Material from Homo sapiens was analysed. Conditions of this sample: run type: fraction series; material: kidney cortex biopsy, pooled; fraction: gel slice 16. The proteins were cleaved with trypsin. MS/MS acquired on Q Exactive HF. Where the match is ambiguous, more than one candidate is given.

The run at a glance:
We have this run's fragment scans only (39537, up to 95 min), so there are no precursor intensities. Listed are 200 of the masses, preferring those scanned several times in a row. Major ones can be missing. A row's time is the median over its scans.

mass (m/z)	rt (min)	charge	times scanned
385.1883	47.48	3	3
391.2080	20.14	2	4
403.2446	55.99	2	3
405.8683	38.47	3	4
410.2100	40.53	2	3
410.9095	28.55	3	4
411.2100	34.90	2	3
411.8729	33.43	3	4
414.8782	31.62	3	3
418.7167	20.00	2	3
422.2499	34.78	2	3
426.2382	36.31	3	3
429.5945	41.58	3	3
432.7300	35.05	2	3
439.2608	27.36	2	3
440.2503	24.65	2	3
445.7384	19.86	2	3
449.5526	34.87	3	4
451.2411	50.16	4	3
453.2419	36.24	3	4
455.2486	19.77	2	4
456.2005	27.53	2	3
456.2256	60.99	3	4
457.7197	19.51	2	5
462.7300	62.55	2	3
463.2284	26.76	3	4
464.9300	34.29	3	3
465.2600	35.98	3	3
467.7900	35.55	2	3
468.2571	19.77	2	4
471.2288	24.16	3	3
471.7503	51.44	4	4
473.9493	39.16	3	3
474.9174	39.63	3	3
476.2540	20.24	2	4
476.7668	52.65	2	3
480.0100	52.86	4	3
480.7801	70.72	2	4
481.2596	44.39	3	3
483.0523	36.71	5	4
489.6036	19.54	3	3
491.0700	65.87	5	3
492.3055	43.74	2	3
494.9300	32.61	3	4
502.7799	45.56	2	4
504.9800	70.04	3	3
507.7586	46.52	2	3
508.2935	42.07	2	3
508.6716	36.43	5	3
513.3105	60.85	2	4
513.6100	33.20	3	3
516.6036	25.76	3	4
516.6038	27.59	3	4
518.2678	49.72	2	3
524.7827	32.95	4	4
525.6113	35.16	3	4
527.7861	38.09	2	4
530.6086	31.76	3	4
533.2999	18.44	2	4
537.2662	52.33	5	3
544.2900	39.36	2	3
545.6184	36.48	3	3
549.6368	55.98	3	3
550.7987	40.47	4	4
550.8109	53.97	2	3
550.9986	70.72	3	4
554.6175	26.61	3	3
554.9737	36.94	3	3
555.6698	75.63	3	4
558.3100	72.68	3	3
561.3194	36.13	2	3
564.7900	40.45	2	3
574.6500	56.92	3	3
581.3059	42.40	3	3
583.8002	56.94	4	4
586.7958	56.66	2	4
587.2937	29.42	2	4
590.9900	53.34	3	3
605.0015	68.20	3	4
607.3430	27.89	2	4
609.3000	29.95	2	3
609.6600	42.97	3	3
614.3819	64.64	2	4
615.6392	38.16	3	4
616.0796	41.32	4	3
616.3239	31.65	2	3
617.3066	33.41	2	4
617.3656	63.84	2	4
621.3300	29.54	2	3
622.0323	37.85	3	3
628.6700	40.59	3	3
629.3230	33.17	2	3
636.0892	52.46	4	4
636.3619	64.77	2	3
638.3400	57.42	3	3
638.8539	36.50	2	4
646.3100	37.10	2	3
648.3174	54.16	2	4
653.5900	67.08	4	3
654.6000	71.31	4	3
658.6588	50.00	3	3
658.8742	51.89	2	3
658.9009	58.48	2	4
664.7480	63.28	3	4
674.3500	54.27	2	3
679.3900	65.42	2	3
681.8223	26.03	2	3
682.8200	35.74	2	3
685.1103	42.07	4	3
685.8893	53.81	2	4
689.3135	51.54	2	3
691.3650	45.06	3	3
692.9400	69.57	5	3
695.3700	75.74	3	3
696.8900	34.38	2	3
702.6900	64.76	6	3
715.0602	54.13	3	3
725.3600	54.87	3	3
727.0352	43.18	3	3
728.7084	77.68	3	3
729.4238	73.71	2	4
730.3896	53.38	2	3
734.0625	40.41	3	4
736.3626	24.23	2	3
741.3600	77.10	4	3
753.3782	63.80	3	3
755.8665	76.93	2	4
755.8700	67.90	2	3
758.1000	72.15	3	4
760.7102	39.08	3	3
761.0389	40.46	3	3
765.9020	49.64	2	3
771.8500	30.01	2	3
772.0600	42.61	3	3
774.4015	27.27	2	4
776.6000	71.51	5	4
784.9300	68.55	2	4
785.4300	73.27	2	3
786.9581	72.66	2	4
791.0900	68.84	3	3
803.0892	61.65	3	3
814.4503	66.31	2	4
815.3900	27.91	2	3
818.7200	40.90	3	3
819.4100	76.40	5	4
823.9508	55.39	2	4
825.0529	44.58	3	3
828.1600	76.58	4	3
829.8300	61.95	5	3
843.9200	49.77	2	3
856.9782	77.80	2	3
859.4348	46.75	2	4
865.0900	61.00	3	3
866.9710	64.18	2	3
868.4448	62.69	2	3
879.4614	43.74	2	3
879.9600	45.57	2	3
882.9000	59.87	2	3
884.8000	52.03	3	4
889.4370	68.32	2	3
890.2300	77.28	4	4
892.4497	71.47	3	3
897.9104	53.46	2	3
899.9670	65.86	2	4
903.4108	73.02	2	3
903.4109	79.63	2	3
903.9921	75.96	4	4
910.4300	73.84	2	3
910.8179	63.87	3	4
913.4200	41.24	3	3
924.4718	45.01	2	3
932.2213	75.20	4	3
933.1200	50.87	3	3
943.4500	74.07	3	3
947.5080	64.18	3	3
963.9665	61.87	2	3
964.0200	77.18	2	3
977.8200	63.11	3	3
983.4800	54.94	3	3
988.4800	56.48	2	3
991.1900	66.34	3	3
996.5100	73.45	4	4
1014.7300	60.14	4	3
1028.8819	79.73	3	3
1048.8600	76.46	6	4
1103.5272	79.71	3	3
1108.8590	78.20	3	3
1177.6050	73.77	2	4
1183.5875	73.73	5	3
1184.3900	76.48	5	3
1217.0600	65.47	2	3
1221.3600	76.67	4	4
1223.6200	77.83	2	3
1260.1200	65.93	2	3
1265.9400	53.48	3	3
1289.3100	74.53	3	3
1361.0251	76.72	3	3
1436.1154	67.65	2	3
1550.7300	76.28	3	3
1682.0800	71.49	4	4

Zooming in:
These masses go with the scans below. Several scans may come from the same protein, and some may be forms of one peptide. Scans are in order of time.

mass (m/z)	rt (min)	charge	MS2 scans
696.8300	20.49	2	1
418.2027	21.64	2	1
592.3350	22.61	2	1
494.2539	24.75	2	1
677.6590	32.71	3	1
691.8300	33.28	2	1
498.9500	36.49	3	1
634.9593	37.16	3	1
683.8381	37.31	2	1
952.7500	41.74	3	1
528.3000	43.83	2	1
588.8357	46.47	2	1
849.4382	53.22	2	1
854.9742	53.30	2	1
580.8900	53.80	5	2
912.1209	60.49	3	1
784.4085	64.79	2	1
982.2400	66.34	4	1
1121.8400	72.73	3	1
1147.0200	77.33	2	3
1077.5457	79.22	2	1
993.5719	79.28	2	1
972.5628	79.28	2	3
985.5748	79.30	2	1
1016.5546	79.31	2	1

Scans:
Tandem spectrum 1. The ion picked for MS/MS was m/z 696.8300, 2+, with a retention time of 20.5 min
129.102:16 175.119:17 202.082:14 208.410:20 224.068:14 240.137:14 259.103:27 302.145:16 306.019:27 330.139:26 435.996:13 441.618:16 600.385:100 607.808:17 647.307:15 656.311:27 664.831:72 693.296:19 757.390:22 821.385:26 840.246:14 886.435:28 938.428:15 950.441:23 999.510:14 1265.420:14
Peak identities: 175.119 y(1) +R, 693.296 y(5), 821.385 y(6) +K, 950.441 y(7) +E, 202.082 b(2) +NS, 259.103 b(3) +G, 330.139 b(4) +A, 757.390 y(6)-CH4SO, 886.435 y(7)-CH4SO, 302.145 a(4), 664.831 prec-CH4SO++
Best candidate: NSGALEKENQM(ox)R
How sure: 99%
From: Heme oxygenase 2 (HMOX2, P30519)

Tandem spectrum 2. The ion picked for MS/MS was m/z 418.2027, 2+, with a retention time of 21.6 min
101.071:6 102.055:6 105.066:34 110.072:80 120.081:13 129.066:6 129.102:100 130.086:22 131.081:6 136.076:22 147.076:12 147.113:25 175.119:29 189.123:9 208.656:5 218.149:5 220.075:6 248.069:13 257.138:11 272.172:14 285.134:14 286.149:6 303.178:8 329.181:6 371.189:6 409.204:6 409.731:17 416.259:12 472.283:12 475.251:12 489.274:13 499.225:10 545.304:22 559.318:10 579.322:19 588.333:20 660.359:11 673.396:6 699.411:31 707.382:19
Peak identities: 147.113 y(1) +K, 218.149 y(2) +A, 475.251 y(4) +EQ, 588.333 y(5) +L, 248.069 b(2) +SC(cam), 129.102 y(1)-H2O, 130.086 y(1)-NH3, 329.181 y(3)-NH3, 220.075 a(2), 101.071 immonium Q, 102.055 immonium E
Best candidate: SC(cam)LEQAK
How sure: 98%
From: Deoxynucleotidyltransferase terminal-interacting protein 1 (DNTTIP1, Q9H147)

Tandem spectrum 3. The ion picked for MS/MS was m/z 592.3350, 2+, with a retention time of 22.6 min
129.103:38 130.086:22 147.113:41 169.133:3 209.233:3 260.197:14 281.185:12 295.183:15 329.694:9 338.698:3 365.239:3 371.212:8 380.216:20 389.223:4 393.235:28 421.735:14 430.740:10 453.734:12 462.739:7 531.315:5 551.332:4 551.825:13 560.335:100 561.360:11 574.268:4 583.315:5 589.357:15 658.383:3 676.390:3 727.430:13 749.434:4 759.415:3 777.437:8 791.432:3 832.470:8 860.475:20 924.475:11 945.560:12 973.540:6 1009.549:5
Peak identities: 147.113 y(1) +K, 260.197 y(2) +I, 791.432 y(7), 393.235 b(3) +RVH, 589.357 b(5) +PV, 295.183 b(5)++, 676.390 b(6) +S, 338.698 b(6)++, 777.437 b(7) +T, 389.223 b(7)++, 924.475 b(8) +M(ox), 462.739 b(8)++, 129.103 y(1)-H2O, 130.086 y(1)-NH3, 531.315 y(5)-CH4SO, 1009.549 y(9)-H2O, 658.383 b(6)-H2O, 329.694 b(6)-H2O++, 380.216 b(7)-H2O++, 860.475 b(8)-CH4SO, 453.734 b(8)-H2O++, 365.239 a(3), 561.360 a(5), 560.335 prec-CH4SO++
Best candidate: RVHPVSTM(ox)IK
How sure: 99%
From: L-lactate dehydrogenase A chain (LDHA, P00338)

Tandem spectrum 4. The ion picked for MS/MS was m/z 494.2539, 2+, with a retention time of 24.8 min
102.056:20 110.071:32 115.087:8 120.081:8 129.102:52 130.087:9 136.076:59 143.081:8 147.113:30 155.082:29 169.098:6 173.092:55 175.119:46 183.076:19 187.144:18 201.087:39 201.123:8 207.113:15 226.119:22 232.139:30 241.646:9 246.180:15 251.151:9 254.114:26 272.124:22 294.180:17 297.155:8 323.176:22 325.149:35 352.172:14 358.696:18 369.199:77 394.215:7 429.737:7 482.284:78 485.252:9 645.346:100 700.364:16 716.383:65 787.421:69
Peak identities: 175.119 y(1) +R, 232.139 y(2) +G, 369.199 y(3) +H, 482.284 y(4) +L, 241.646 y(4)++, 645.346 y(5) +Y, 323.176 y(5)++, 716.383 y(6) +A, 358.696 y(6)++, 787.421 y(7) +A, 394.215 y(7)++, 429.737 y(8)++ +A, 201.087 b(2) +EA, 272.124 b(3) +A, 352.172 y(3)-NH3, 183.076 b(2)-H2O, 254.114 b(3)-H2O, 325.149 b(4)-H2O, 102.056 a(1), 173.092 a(2), 485.252 prec-H2O++, 115.087 int(AA-CO), 143.081 int(AA), 251.151 int(LH), 110.071 immonium H, 136.076 immonium Y
Best candidate: EAAAYLHGR
How sure: 99%
From: Alanine--glyoxylate aminotransferase (AGXT, P21549)

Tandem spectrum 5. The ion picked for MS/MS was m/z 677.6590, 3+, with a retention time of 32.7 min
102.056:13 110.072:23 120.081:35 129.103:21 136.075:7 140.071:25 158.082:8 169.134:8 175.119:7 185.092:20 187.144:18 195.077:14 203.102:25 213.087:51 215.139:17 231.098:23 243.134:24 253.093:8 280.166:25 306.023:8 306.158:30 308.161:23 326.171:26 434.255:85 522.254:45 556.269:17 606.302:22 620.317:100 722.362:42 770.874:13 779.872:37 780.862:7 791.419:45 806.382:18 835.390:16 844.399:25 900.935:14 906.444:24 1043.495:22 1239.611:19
Peak identities: 434.255 y(3) +MRK, 606.302 y(5) +GD, 791.419 y(7) +GK, 906.444 y(8) +D, 1043.495 y(9) +H, 522.254 y(9)++, 1239.611 y(11) +PV, 620.317 y(11)++, 722.362 y(13)++ +GF, 779.872 y(14)++ +D, 844.399 y(15)++ +E, 900.935 y(16)++ +L, 231.098 b(2) +ET, 129.103 y(1)-H2O, 770.874 y(14)-H2O++, 835.390 y(15)-H2O++, 213.087 b(2)-H2O, 326.171 b(3)-H2O, 102.056 a(1), 203.102 a(2), 187.144 int(TL-CO), 215.139 int(TL), 243.134 int(LE), 253.093 int(HD), 110.072 immonium H, 120.081 immonium F
Best candidate: ETLEDGFPVHDGKGDMRK
How sure: 99%
From: Heme oxygenase 2 (HMOX2, P30519)

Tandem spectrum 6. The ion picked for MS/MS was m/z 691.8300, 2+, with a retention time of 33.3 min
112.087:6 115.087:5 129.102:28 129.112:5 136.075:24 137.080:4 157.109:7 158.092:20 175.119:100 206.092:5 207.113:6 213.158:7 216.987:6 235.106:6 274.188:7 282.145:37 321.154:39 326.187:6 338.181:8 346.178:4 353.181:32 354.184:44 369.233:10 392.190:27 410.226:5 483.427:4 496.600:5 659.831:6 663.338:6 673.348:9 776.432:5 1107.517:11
Peak identities: 175.119 y(1) +R, 274.188 y(2) +V, 663.338 y(5) +PYE, 776.432 y(6) +L, 1107.517 y(9) +SED, 157.109 y(1)-H2O, 158.092 y(1)-NH3, 659.831 prec-CH4SO++, 112.087 immonium R-NH3, 129.112 immonium R, 136.075 immonium Y, 137.080 immonium Y 13C
Best candidate: KM(ox)SEDLPYEVR
How sure: 90%
From: Aspartoacylase (ASPA, P45381)

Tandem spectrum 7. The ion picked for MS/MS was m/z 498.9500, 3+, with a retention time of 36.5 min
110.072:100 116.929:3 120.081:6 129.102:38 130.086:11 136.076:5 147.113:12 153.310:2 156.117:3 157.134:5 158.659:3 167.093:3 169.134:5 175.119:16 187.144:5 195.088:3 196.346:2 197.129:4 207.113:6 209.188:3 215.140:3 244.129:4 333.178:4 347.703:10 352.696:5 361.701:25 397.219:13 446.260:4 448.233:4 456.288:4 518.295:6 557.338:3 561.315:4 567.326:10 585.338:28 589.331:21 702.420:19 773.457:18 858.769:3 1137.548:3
Peak identities: 175.119 y(1) +R, 518.295 y(4) +LTE, 589.331 y(5) +A, 702.420 y(6) +L, 773.457 y(7) +A, 585.338 b(5), 361.701 b(6)++ +H, 397.219 b(7)++ +A, 567.326 b(5)-H2O, 352.696 b(6)-H2O++, 557.338 a(5), 187.144 int(LT-CO), 197.129 int(LT-H2O), 215.140 int(LT), 110.072 immonium H
Best candidate: RIEVSHALALTER
How sure: 99%
From: Homeobox protein Hox-D8 (HOXD8, P13378)

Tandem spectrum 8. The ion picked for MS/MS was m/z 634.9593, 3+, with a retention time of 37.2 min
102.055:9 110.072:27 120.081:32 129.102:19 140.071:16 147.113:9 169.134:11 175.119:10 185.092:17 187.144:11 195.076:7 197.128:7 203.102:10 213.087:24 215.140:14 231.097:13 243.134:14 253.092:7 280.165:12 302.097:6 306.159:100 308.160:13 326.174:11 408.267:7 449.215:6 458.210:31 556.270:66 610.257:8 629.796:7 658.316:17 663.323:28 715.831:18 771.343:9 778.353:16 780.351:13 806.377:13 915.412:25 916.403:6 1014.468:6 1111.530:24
Relative to scan 5, this peptide measures about 128.10 Da lighter. Recurring here: that scan's b(2). Shifted by that mass, divided by the ion's charge: that scan's y(3) to 306.159 (y(2) here), y(7) to 663.323 (y(6) here), y(8) to 778.353 (y(7) here), y(9) to 915.412 (y(8) here), y(9)++ to 458.210 (y(8)++ here).
Peak identities: 175.119 y(1) +R, 306.159 y(2) +M, 663.323 y(6), 778.353 y(7) +D, 915.412 y(8) +H, 458.210 y(8)++, 1014.468 y(9) +V, 1111.530 y(10) +P, 556.270 y(10)++, 629.796 y(11)++ +F, 658.316 y(12)++ +G, 715.831 y(13)++ +D, 780.351 y(14)++ +E, 231.097 b(2) +ET, 771.343 y(14)-H2O++, 213.087 b(2)-H2O, 326.174 b(3)-H2O, 102.055 a(1), 203.102 a(2), 169.134 int(PV-CO), 187.144 int(TL-CO), 197.128 int(PV), 215.140 int(TL), 243.134 int(LE), 253.092 int(HD), 302.097 int(EDG), 449.215 int(PVHD), 110.072 immonium H, 120.081 immonium F
Best candidate: ETLEDGFPVHDGKGDMR
How sure: 99%
From: Heme oxygenase 2 (HMOX2, P30519)

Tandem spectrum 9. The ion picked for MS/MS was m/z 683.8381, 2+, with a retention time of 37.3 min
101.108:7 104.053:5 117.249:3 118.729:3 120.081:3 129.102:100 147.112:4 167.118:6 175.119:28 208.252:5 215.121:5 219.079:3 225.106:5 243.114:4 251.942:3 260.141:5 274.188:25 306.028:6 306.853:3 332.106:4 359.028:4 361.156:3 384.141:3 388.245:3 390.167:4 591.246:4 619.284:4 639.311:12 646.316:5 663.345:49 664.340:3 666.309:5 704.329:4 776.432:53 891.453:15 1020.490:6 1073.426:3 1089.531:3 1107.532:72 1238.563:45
Against scan 6, the neutral mass is about 15.98 Da lighter. The peaks in common include scan 6's y(1), y(2), y(5), y(6) and y(9).
Peak identities: 175.119 y(1) +R, 274.188 y(2) +V, 663.345 y(5) +PYE, 776.432 y(6) +L, 891.453 y(7) +D, 1020.490 y(8) +E, 1107.532 y(9) +S, 1238.563 y(10) +M, 260.141 b(2) +KM, 591.246 b(5) +SED, 704.329 b(6) +L, 646.316 y(5)-NH3, 1089.531 y(9)-H2O, 243.114 b(2)-NH3, 101.108 a(1), 219.079 int(MS), 332.106 int(SED), 390.167 int(PYE), 104.053 immonium M
Best candidate: KMSEDLPYEVR
How sure: 99%
From: Aspartoacylase (ASPA, P45381)

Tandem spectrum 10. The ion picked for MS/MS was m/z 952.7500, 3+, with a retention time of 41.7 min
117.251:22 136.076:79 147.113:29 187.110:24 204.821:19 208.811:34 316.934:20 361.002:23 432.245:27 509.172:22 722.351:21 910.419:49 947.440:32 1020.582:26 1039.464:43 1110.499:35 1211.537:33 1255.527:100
Peak identities: 147.113 y(1) +K, 432.245 y(4) +GEV, 910.419 y(9), 1039.464 y(10) +E, 1255.527 y(12) +SE, 187.110 b(2) +SV, 947.440 b(9), 1110.499 b(10) +Y, 1211.537 b(11) +T, 136.076 immonium Y
Best candidate: SVTREDTGTYTC(cam)MVSEEGGNSYGEVK
How sure: 90%
From: Junctional adhesion molecule A (F11R, Q9Y624)

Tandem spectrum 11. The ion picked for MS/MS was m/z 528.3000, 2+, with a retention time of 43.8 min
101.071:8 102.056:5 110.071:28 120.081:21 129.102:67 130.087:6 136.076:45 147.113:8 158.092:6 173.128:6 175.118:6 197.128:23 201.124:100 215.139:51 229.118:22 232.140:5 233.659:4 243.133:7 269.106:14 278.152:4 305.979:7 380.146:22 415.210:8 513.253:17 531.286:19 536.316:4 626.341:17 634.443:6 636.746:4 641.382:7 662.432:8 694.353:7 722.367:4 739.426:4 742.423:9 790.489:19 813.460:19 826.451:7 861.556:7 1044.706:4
Peak identities: 147.113 y(1) +K, 278.152 y(2) +M, 415.210 y(3) +H, 742.423 y(6) +TLL, 813.460 y(7) +A, 243.133 b(2) +EL, 641.382 b(6), 129.102 y(1)-H2O, 130.087 y(1)-NH3, 102.056 a(1), 215.139 a(2), 110.071 immonium H
Best candidate: ELATLLHMK
How sure: 99%
From: Non-homologous end-joining factor 1 (NHEJ1, Q9H9Q4)

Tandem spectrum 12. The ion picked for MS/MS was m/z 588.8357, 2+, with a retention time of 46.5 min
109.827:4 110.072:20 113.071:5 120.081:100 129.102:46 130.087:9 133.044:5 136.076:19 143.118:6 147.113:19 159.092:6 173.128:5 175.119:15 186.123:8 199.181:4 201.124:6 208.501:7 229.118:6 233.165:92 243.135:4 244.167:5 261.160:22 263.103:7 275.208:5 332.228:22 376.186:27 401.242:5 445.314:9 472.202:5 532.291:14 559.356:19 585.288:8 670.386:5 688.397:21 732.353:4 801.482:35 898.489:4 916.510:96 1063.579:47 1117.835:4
Peak identities: 147.113 y(1) +K, 275.208 y(2) +K, 332.228 y(3) +G, 445.314 y(4) +L, 559.356 y(5) +N, 688.397 y(6) +E, 801.482 y(7) +L, 401.242 y(7)++, 916.510 y(8) +D, 1063.579 y(9) +F, 532.291 y(9)++, 261.160 b(2) +IF, 376.186 b(3) +D, 732.353 b(6) +LEN, 129.102 y(1)-H2O, 130.087 y(1)-NH3, 670.386 y(6)-H2O, 898.489 y(8)-H2O, 233.165 a(2), 186.123 int(GK), 201.124 int(DL-CO), 229.118 int(DL), 243.135 int(LE), 263.103 int(FD), 472.202 int(DLEN), 120.081 immonium F
Best candidate: IFDLENLGKK
How sure: 99%
From: Aspartoacylase (ASPA, P45381)

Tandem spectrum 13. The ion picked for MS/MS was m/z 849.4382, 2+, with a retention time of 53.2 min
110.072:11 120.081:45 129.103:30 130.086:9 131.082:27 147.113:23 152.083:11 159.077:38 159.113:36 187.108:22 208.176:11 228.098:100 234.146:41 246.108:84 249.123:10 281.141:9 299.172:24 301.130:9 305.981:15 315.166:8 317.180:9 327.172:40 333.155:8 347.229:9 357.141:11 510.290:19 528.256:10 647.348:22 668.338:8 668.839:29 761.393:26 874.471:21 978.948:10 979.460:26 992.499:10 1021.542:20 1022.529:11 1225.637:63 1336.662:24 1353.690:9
Peak identities: 147.113 y(1) +K, 234.146 y(2) +S, 347.229 y(3) +L, 510.290 y(4) +Y, 647.348 y(5) +H, 761.393 y(6) +N, 874.471 y(7) +L, 1021.542 y(8) +F, 1225.637 y(10) +GF, 1353.690 y(11) +Q, 159.077 b(2) +SA, 246.108 b(3) +S, 129.103 y(1)-H2O, 130.086 y(1)-NH3, 1336.662 y(11)-NH3, 668.338 y(11)-H2O++, 668.839 y(11)-NH3++, 228.098 b(3)-H2O, 131.082 a(2), 159.113 int(SV-CO), 187.108 int(SV), 301.130 int(HY), 315.166 int(SVQ), 333.155 int(QGF), 528.256 int(LNHY), 110.072 immonium H, 120.081 immonium F
Best candidate: SASVQGFFLNHYLSK
How sure: 99%
From: Prostaglandin reductase 3 (PTGR3, Q8N4Q0)

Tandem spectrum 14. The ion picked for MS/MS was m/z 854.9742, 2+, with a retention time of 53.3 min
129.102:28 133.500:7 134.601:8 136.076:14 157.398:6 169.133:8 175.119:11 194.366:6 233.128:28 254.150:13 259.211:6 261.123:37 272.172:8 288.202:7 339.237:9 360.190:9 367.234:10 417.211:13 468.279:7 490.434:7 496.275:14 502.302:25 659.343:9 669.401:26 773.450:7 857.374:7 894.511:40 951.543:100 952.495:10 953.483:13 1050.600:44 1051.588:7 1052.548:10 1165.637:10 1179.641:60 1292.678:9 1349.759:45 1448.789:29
Peak identities: 175.119 y(1) +R, 288.202 y(2) +L, 669.401 y(6), 894.511 y(8) +PQ, 951.543 y(9) +G, 1050.600 y(10) +V, 1179.641 y(11) +E, 1349.759 y(13) +GI, 773.450 y(15)++ +PV, 261.123 b(2) +YP, 360.190 b(3) +V, 417.211 b(4) +G, 659.343 b(6) +IE, 233.128 a(2), 254.150 int(PVG), 367.234 int(PVGI), 496.275 int(PVGIE), 136.076 immonium Y
Best candidate: YPVGIEVGPQPQGVLR
How sure: 99%
From: Aspartoacylase (ASPA, P45381)

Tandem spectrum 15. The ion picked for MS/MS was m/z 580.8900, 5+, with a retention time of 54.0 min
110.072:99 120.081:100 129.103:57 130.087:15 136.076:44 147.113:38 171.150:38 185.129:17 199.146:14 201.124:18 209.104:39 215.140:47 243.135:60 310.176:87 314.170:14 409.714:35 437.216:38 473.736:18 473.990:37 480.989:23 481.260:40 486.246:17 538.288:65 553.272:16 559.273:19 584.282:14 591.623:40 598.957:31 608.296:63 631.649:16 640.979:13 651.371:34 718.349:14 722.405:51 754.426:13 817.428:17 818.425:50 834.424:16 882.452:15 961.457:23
Peak identities: 147.113 y(1) +K, 310.176 y(2) +Y, 538.288 y(4) +EV, 651.371 y(5) +I, 722.405 y(6) +A, 882.452 y(7) +C(cam), 209.104 b(2) +HA, 437.216 b(4) +LD, 584.282 b(5) +F, 834.424 b(7) +IH, 486.246 b(8)++ +H, 559.273 b(14)+++, 608.296 b(15)+++ +F, 129.103 y(1)-H2O, 130.087 y(1)-NH3, 185.129 int(AL), 215.140 int(IE-CO), 243.135 int(IE), 314.170 int(AIE), 110.072 immonium H, 120.081 immonium F, 136.076 immonium Y
Best candidate: HALDFIHHFNEGKEFPPC(cam)AIEVYK at M+2
How sure: 95%
From: Aspartoacylase (ASPA, P45381)

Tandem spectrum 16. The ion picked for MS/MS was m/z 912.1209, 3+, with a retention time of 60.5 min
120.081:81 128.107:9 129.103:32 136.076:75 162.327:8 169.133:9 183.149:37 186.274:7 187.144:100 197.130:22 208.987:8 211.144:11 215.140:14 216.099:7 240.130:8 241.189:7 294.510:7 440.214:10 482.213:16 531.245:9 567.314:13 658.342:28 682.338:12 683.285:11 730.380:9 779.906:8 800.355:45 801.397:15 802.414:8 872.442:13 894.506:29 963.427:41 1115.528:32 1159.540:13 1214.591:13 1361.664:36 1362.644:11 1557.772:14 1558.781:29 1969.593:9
Peak identities: 567.314 y(4), 730.380 y(5) +Y, 801.397 y(6) +A, 872.442 y(7) +A, 1115.528 y(9) +NE, 1214.591 y(10) +V, 1361.664 y(11) +F, 1557.772 y(13) +PV, 215.140 b(2) +TI, 129.103 y(1)-H2O, 197.130 b(2)-H2O, 1159.540 b(11)-H2O, 187.144 a(2), 183.149 int(IP-CO), 211.144 int(IP), 440.214 int(PLGGD), 120.081 immonium F, 136.076 immonium Y
Best candidate: TIPLGGDC(cam)TVYPVFVNEAAYYEKK
How sure: 90%
From: Aspartoacylase (ASPA, P45381)

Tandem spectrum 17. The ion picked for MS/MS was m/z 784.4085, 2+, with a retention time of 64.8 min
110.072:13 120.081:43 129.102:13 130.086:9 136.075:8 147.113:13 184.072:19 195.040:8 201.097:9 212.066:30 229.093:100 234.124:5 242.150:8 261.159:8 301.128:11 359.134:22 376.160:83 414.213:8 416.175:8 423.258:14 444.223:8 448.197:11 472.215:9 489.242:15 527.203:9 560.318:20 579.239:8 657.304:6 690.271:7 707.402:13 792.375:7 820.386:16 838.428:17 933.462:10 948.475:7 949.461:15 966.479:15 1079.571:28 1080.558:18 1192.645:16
Peak identities: 147.113 y(1) +K, 423.258 y(3) +YI, 560.318 y(4) +H, 838.428 y(6) +MF, 966.479 y(7) +Q, 1079.571 y(8) +I, 1192.645 y(9) +L, 229.093 b(2) +NN, 376.160 b(3) +F, 489.242 b(4) +L, 129.102 y(1)-H2O, 130.086 y(1)-NH3, 949.461 y(7)-NH3, 212.066 b(2)-NH3, 359.134 b(3)-NH3, 472.215 b(4)-NH3, 201.097 a(2), 242.150 int(IQ), 261.159 int(FL), 301.128 int(HY), 414.213 int(HYI), 416.175 int(MFH), 448.197 int(FHY), 579.239 int(MFHY), 110.072 immonium H, 120.081 immonium F, 136.075 immonium Y
Best candidate: NNFLIQMFHYIK
How sure: 99%
From: Aspartoacylase (ASPA, P45381)

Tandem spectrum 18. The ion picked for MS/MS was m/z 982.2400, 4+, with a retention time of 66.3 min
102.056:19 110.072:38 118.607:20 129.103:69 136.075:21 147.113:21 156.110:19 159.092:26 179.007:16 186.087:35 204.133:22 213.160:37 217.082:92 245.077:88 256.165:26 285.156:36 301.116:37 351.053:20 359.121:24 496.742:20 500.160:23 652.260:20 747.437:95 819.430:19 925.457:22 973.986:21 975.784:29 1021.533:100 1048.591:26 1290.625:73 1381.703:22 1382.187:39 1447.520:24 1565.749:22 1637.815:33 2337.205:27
Peak identities: 147.113 y(1) +K, 204.133 y(2) +G, 1021.533 y(9), 1290.625 y(12) +PGD, 1637.815 y(15) +PLH, 819.430 y(15)++, 1381.703 y(24)++, 245.077 b(2) +DE, 359.121 b(3) +N, 129.103 y(1)-H2O, 217.082 a(2), 256.165 int(IAA), 301.116 int(ENG), 102.056 immonium E, 110.072 immonium H, 159.092 immonium W
Best candidate: DENGEIAAIIHPNLQDQDWKPLHPGDPMFLTLDGK at M+1
How sure: 40%
Not ruled out: DENGEIAAIIHPN(deam)LQDQDWKPLHPGDPMFLTLDGK - 10%
From: Aspartoacylase (ASPA, P45381), if the peptide is right

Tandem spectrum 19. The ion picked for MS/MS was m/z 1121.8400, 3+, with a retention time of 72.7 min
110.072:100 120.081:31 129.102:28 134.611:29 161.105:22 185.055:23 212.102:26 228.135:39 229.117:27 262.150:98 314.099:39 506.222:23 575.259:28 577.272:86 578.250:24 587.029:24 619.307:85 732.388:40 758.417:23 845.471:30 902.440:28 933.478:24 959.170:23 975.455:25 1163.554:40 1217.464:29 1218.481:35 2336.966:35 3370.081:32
Peak identities: 262.150 y(2) +SR, 506.222 y(4) +ED, 619.307 y(5) +L, 732.388 y(6) +I, 845.471 y(7) +L, 1163.554 y(10) +GC(cam)T, 185.055 b(2)-H2O, 314.099 b(3)-H2O, 229.117 int(DI), 110.072 immonium H, 120.081 immonium F
Best candidate: DSEDSYDIIFDLHNTTSNMGC(cam)TLILEDSR at M+2
How sure: 50%
From: Aspartoacylase (ASPA, P45381), if the peptide is right

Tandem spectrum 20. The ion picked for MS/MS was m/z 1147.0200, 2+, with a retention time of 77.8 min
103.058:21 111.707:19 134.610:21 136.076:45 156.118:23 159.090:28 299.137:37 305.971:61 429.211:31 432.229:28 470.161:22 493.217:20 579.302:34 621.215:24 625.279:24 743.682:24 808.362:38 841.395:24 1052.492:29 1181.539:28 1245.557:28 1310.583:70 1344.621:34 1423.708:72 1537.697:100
Peak identities: 432.229 y(3) +WAR, 579.302 y(4) +F, 808.362 y(6) +ND, 1052.492 y(8) +ML, 1181.539 y(9) +E, 1310.583 y(10) +E, 1537.697 y(12) +NL, 299.137 a(2), 136.076 immonium Y, 159.090 immonium W
Best candidate: YYTGGNVNLEEMLNDFWAR at M+1
How sure: 65%
Not ruled out: YYTGGN(deam)VNLEEMLNDFWAR - 25%
From: Glypican-6 (GPC6, Q9Y625)

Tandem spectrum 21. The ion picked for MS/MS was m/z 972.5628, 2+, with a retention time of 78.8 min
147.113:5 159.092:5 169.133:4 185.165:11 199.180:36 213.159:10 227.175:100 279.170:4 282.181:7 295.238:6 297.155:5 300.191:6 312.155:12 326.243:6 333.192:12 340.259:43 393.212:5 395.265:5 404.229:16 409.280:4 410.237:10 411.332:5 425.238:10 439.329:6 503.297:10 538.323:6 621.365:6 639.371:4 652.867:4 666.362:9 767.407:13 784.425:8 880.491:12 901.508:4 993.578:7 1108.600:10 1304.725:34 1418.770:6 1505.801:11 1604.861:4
Peak identities: 147.113 y(1) +K, 333.192 y(2) +W, 404.229 y(3) +A, 503.297 y(4) +V, 666.362 y(5) +Y, 767.407 y(6) +T, 880.491 y(7) +L, 993.578 y(8) +I, 1108.600 y(9) +D, 1304.725 y(11) +PV, 652.867 y(11)++, 1418.770 y(12) +N, 1505.801 y(13) +S, 1604.861 y(14) +V, 227.175 b(2) +LL, 340.259 b(3) +I, 439.329 b(4) +V, 199.180 a(2), 411.332 a(4), 185.165 int(IV-CO), 213.159 int(IV), 282.181 int(IVS-H2O), 300.191 int(IVS), 312.155 int(PVD), 326.243 int(LIV), 425.238 int(PVDI), 538.323 int(PVDIL), 639.371 int(PVDILT), 159.092 immonium W
Best candidate: LLIVSNPVDILTYVAWK
How sure: 95%
From: L-lactate dehydrogenase A chain (LDHA, P00338) (or a close relative)

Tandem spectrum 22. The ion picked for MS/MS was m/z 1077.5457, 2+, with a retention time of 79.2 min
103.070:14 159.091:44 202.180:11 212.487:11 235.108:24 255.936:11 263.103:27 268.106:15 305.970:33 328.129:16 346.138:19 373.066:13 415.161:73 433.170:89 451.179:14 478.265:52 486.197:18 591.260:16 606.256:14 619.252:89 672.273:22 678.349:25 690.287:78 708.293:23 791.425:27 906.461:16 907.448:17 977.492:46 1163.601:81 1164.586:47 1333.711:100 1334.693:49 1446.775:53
Peak identities: 478.265 y(4), 678.349 y(6) +AE, 791.425 y(7) +L, 906.461 y(8) +D, 977.492 y(9) +A, 1163.601 y(11) +SV, 1333.711 y(13) +GL, 1446.775 y(14) +I, 263.103 b(2) +(ac)-GY, 451.179 b(4) +TS, 708.293 b(6) +WA, 346.138 b(3)-H2O, 433.170 b(4)-H2O, 619.252 b(5)-H2O, 690.287 b(6)-H2O, 235.108 a(2), 159.091 immonium W
Best candidate: (ac)-GYTSWAIGLSVADLAESIMK
How sure: 75%
From: L-lactate dehydrogenase A chain (LDHA, P00338), if the peptide is right

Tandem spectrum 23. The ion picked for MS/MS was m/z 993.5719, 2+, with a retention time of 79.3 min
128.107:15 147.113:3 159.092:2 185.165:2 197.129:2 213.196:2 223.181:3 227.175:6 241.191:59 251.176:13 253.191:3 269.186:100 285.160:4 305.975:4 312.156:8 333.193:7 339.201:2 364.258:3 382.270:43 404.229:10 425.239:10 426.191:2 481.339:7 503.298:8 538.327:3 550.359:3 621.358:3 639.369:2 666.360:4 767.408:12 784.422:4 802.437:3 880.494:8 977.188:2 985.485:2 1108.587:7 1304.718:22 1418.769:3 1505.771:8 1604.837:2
Compared with scan 21, this peptide measures about 42.02 Da heavier. The peaks in common include that scan's y(2), y(3), y(4), y(5), y(6), y(7), y(11) and y(12). Shifted by that mass: that scan's b(2) to 269.186, b(3) to 382.270, b(4) to 481.339.
Peak identities: 147.113 y(1) +K, 333.193 y(2) +W, 404.229 y(3) +A, 503.298 y(4) +V, 666.360 y(5) +Y, 767.408 y(6) +T, 880.494 y(7) +L, 1304.718 y(11), 1418.769 y(12) +N, 269.186 b(2) +(ac)-LL, 382.270 b(3) +I, 481.339 b(4) +V, 251.176 b(2)-H2O, 364.258 b(3)-H2O, 550.359 b(5)-H2O, 128.107 a(1), 241.191 a(2), 197.129 int(PV), 227.175 int(LI), 312.156 int(PVD), 425.239 int(PVDI), 538.327 int(PVDIL), 639.369 int(PVDILT), 159.092 immonium W
Best candidate: (ac)-LLIVSNPVDILTYVAWK
How sure: 90%
From: L-lactate dehydrogenase A chain (LDHA, P00338) (or a close relative)

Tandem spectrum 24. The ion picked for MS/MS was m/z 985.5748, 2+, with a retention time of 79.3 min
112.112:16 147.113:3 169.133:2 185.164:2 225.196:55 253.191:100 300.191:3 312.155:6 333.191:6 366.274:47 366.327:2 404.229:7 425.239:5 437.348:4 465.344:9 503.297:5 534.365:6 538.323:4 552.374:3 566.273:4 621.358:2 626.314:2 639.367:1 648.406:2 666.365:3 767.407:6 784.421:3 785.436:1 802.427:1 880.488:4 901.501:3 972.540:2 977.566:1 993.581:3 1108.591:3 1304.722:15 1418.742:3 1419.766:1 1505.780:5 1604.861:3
Against scan 21, the neutral mass is about 26.02 Da heavier. The peaks in common include scan 21's y(3), y(4), y(5), y(6), y(7), y(8), y(11) and y(14). Shifted by that mass: scan 21's b(3) to 366.274, b(4) to 465.344.
Peak identities: 147.113 y(1) +K, 333.191 y(2) +W, 404.229 y(3) +A, 503.297 y(4) +V, 666.365 y(5) +Y, 767.407 y(6) +T, 880.488 y(7) +L, 993.581 y(8) +I, 1304.722 y(11) +PVD, 1604.861 y(14) +VSN, 253.191 b(2) +(+26)-LL, 366.274 b(3) +I, 465.344 b(4) +V, 552.374 b(5) +S, 977.566 b(9), 534.365 b(5)-H2O, 648.406 b(6)-H2O, 112.112 a(1), 225.196 a(2), 437.348 a(4), 300.191 int(IVS), 312.155 int(PVD), 425.239 int(PVDI), 538.323 int(PVDIL), 639.367 int(PVDILT)
Best candidate: (+26)-LLIVSNPVDILTYVAWK
How sure: 90%
From: L-lactate dehydrogenase A chain (LDHA, P00338) (or a close relative)

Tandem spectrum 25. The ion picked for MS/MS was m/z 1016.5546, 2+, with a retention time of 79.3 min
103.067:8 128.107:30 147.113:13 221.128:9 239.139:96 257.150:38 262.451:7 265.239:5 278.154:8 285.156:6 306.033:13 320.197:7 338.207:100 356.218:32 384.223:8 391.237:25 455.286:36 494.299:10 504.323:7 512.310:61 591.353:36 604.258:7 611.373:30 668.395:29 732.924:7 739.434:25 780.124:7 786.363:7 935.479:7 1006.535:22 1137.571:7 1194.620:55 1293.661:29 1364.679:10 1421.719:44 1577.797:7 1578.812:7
Peak identities: 147.113 y(1) +K, 278.154 y(2) +M, 391.237 y(3) +L, 504.323 y(4) +I, 591.353 y(5) +S, 1006.535 y(9), 1137.571 y(10) +M, 1194.620 y(11) +G, 1293.661 y(12) +V, 1421.719 y(14) +GA, 1577.797 y(16) +GV, 257.150 b(2) +(ac)-IT, 356.218 b(3) +V, 455.286 b(4) +V, 512.310 b(5) +G, 611.373 b(6) +V, 668.395 b(7) +G, 739.434 b(8) +A, 239.139 b(2)-H2O, 338.207 b(3)-H2O, 494.299 b(5)-H2O, 128.107 a(1), 285.156 int(GVGA), 1578.812 y(16) 13C
Best candidate: (ac)-ITVVGVGAVGMAC(cam)AISILMK
How sure: 90%
From: L-lactate dehydrogenase A chain (LDHA, P00338)

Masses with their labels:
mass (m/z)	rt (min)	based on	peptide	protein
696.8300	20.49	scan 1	NSGALEKENQM(ox)R	HMOX2
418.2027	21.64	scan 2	SC(cam)LEQAK	DNTTIP1
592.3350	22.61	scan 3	RVHPVSTM(ox)IK	LDHA
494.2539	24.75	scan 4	EAAAYLHGR	AGXT
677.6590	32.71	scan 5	ETLEDGFPVHDGKGDMRK	HMOX2
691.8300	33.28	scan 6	KM(ox)SEDLPYEVR	ASPA
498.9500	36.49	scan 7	RIEVSHALALTER	HOXD8
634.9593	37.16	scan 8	ETLEDGFPVHDGKGDMR	HMOX2
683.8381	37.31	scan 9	KMSEDLPYEVR	ASPA
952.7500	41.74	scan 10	SVTREDTGTYTC(cam)MVSEEGGNSYGEVK	F11R
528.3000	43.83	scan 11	ELATLLHMK	NHEJ1
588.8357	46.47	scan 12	IFDLENLGKK	ASPA
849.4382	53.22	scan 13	SASVQGFFLNHYLSK	PTGR3
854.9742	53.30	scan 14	YPVGIEVGPQPQGVLR	ASPA
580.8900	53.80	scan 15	HALDFIHHFNEGKEFPPC(cam)AIEVYK at M+2	ASPA
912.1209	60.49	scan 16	TIPLGGDC(cam)TVYPVFVNEAAYYEKK	ASPA
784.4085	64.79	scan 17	NNFLIQMFHYIK	ASPA
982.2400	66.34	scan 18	DENGEIAAIIHPNLQDQDWKPLHPGDPMFLTLDGK at M+1 (only a guess)	ASPA, if the peptide is right
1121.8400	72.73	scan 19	DSEDSYDIIFDLHNTTSNMGC(cam)TLILEDSR at M+2 (uncertain)	ASPA, if the peptide is right
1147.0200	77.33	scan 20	YYTGGNVNLEEMLNDFWAR at M+1 (uncertain)	GPC6
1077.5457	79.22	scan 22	(ac)-GYTSWAIGLSVADLAESIMK (uncertain)	LDHA, if the peptide is right
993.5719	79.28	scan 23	(ac)-LLIVSNPVDILTYVAWK	LDHA (or a close relative)
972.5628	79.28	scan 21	LLIVSNPVDILTYVAWK	LDHA (or a close relative)
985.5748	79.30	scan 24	(+26)-LLIVSNPVDILTYVAWK	LDHA (or a close relative)
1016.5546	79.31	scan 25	(ac)-ITVVGVGAVGMAC(cam)AISILMK	LDHA

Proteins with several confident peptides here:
- Scans 1, 5 and 8: 3 peptides of Heme oxygenase 2 (HMOX2, P30519). These scans cover residues 18-29 and 247-264 of its 316 residues.
- Scans 3, 21, 23, 24 and 25: 3 peptides of L-lactate dehydrogenase A chain (LDHA, P00338). These scans cover residues 23-42, 133-149 and 269-278 of its 332 residues. 1 of the peptides could also come from a close relative. Scan 22 may belong here too.
- Scans 6, 9, 12, 14, 15, 16 and 17: 6 peptides of Aspartoacylase (ASPA, P45381). These scans cover residues 72-91, 133-144, 173-188, 201-224 and 269-292 of its 313 residues. Scans 18 and 19 may belong here too.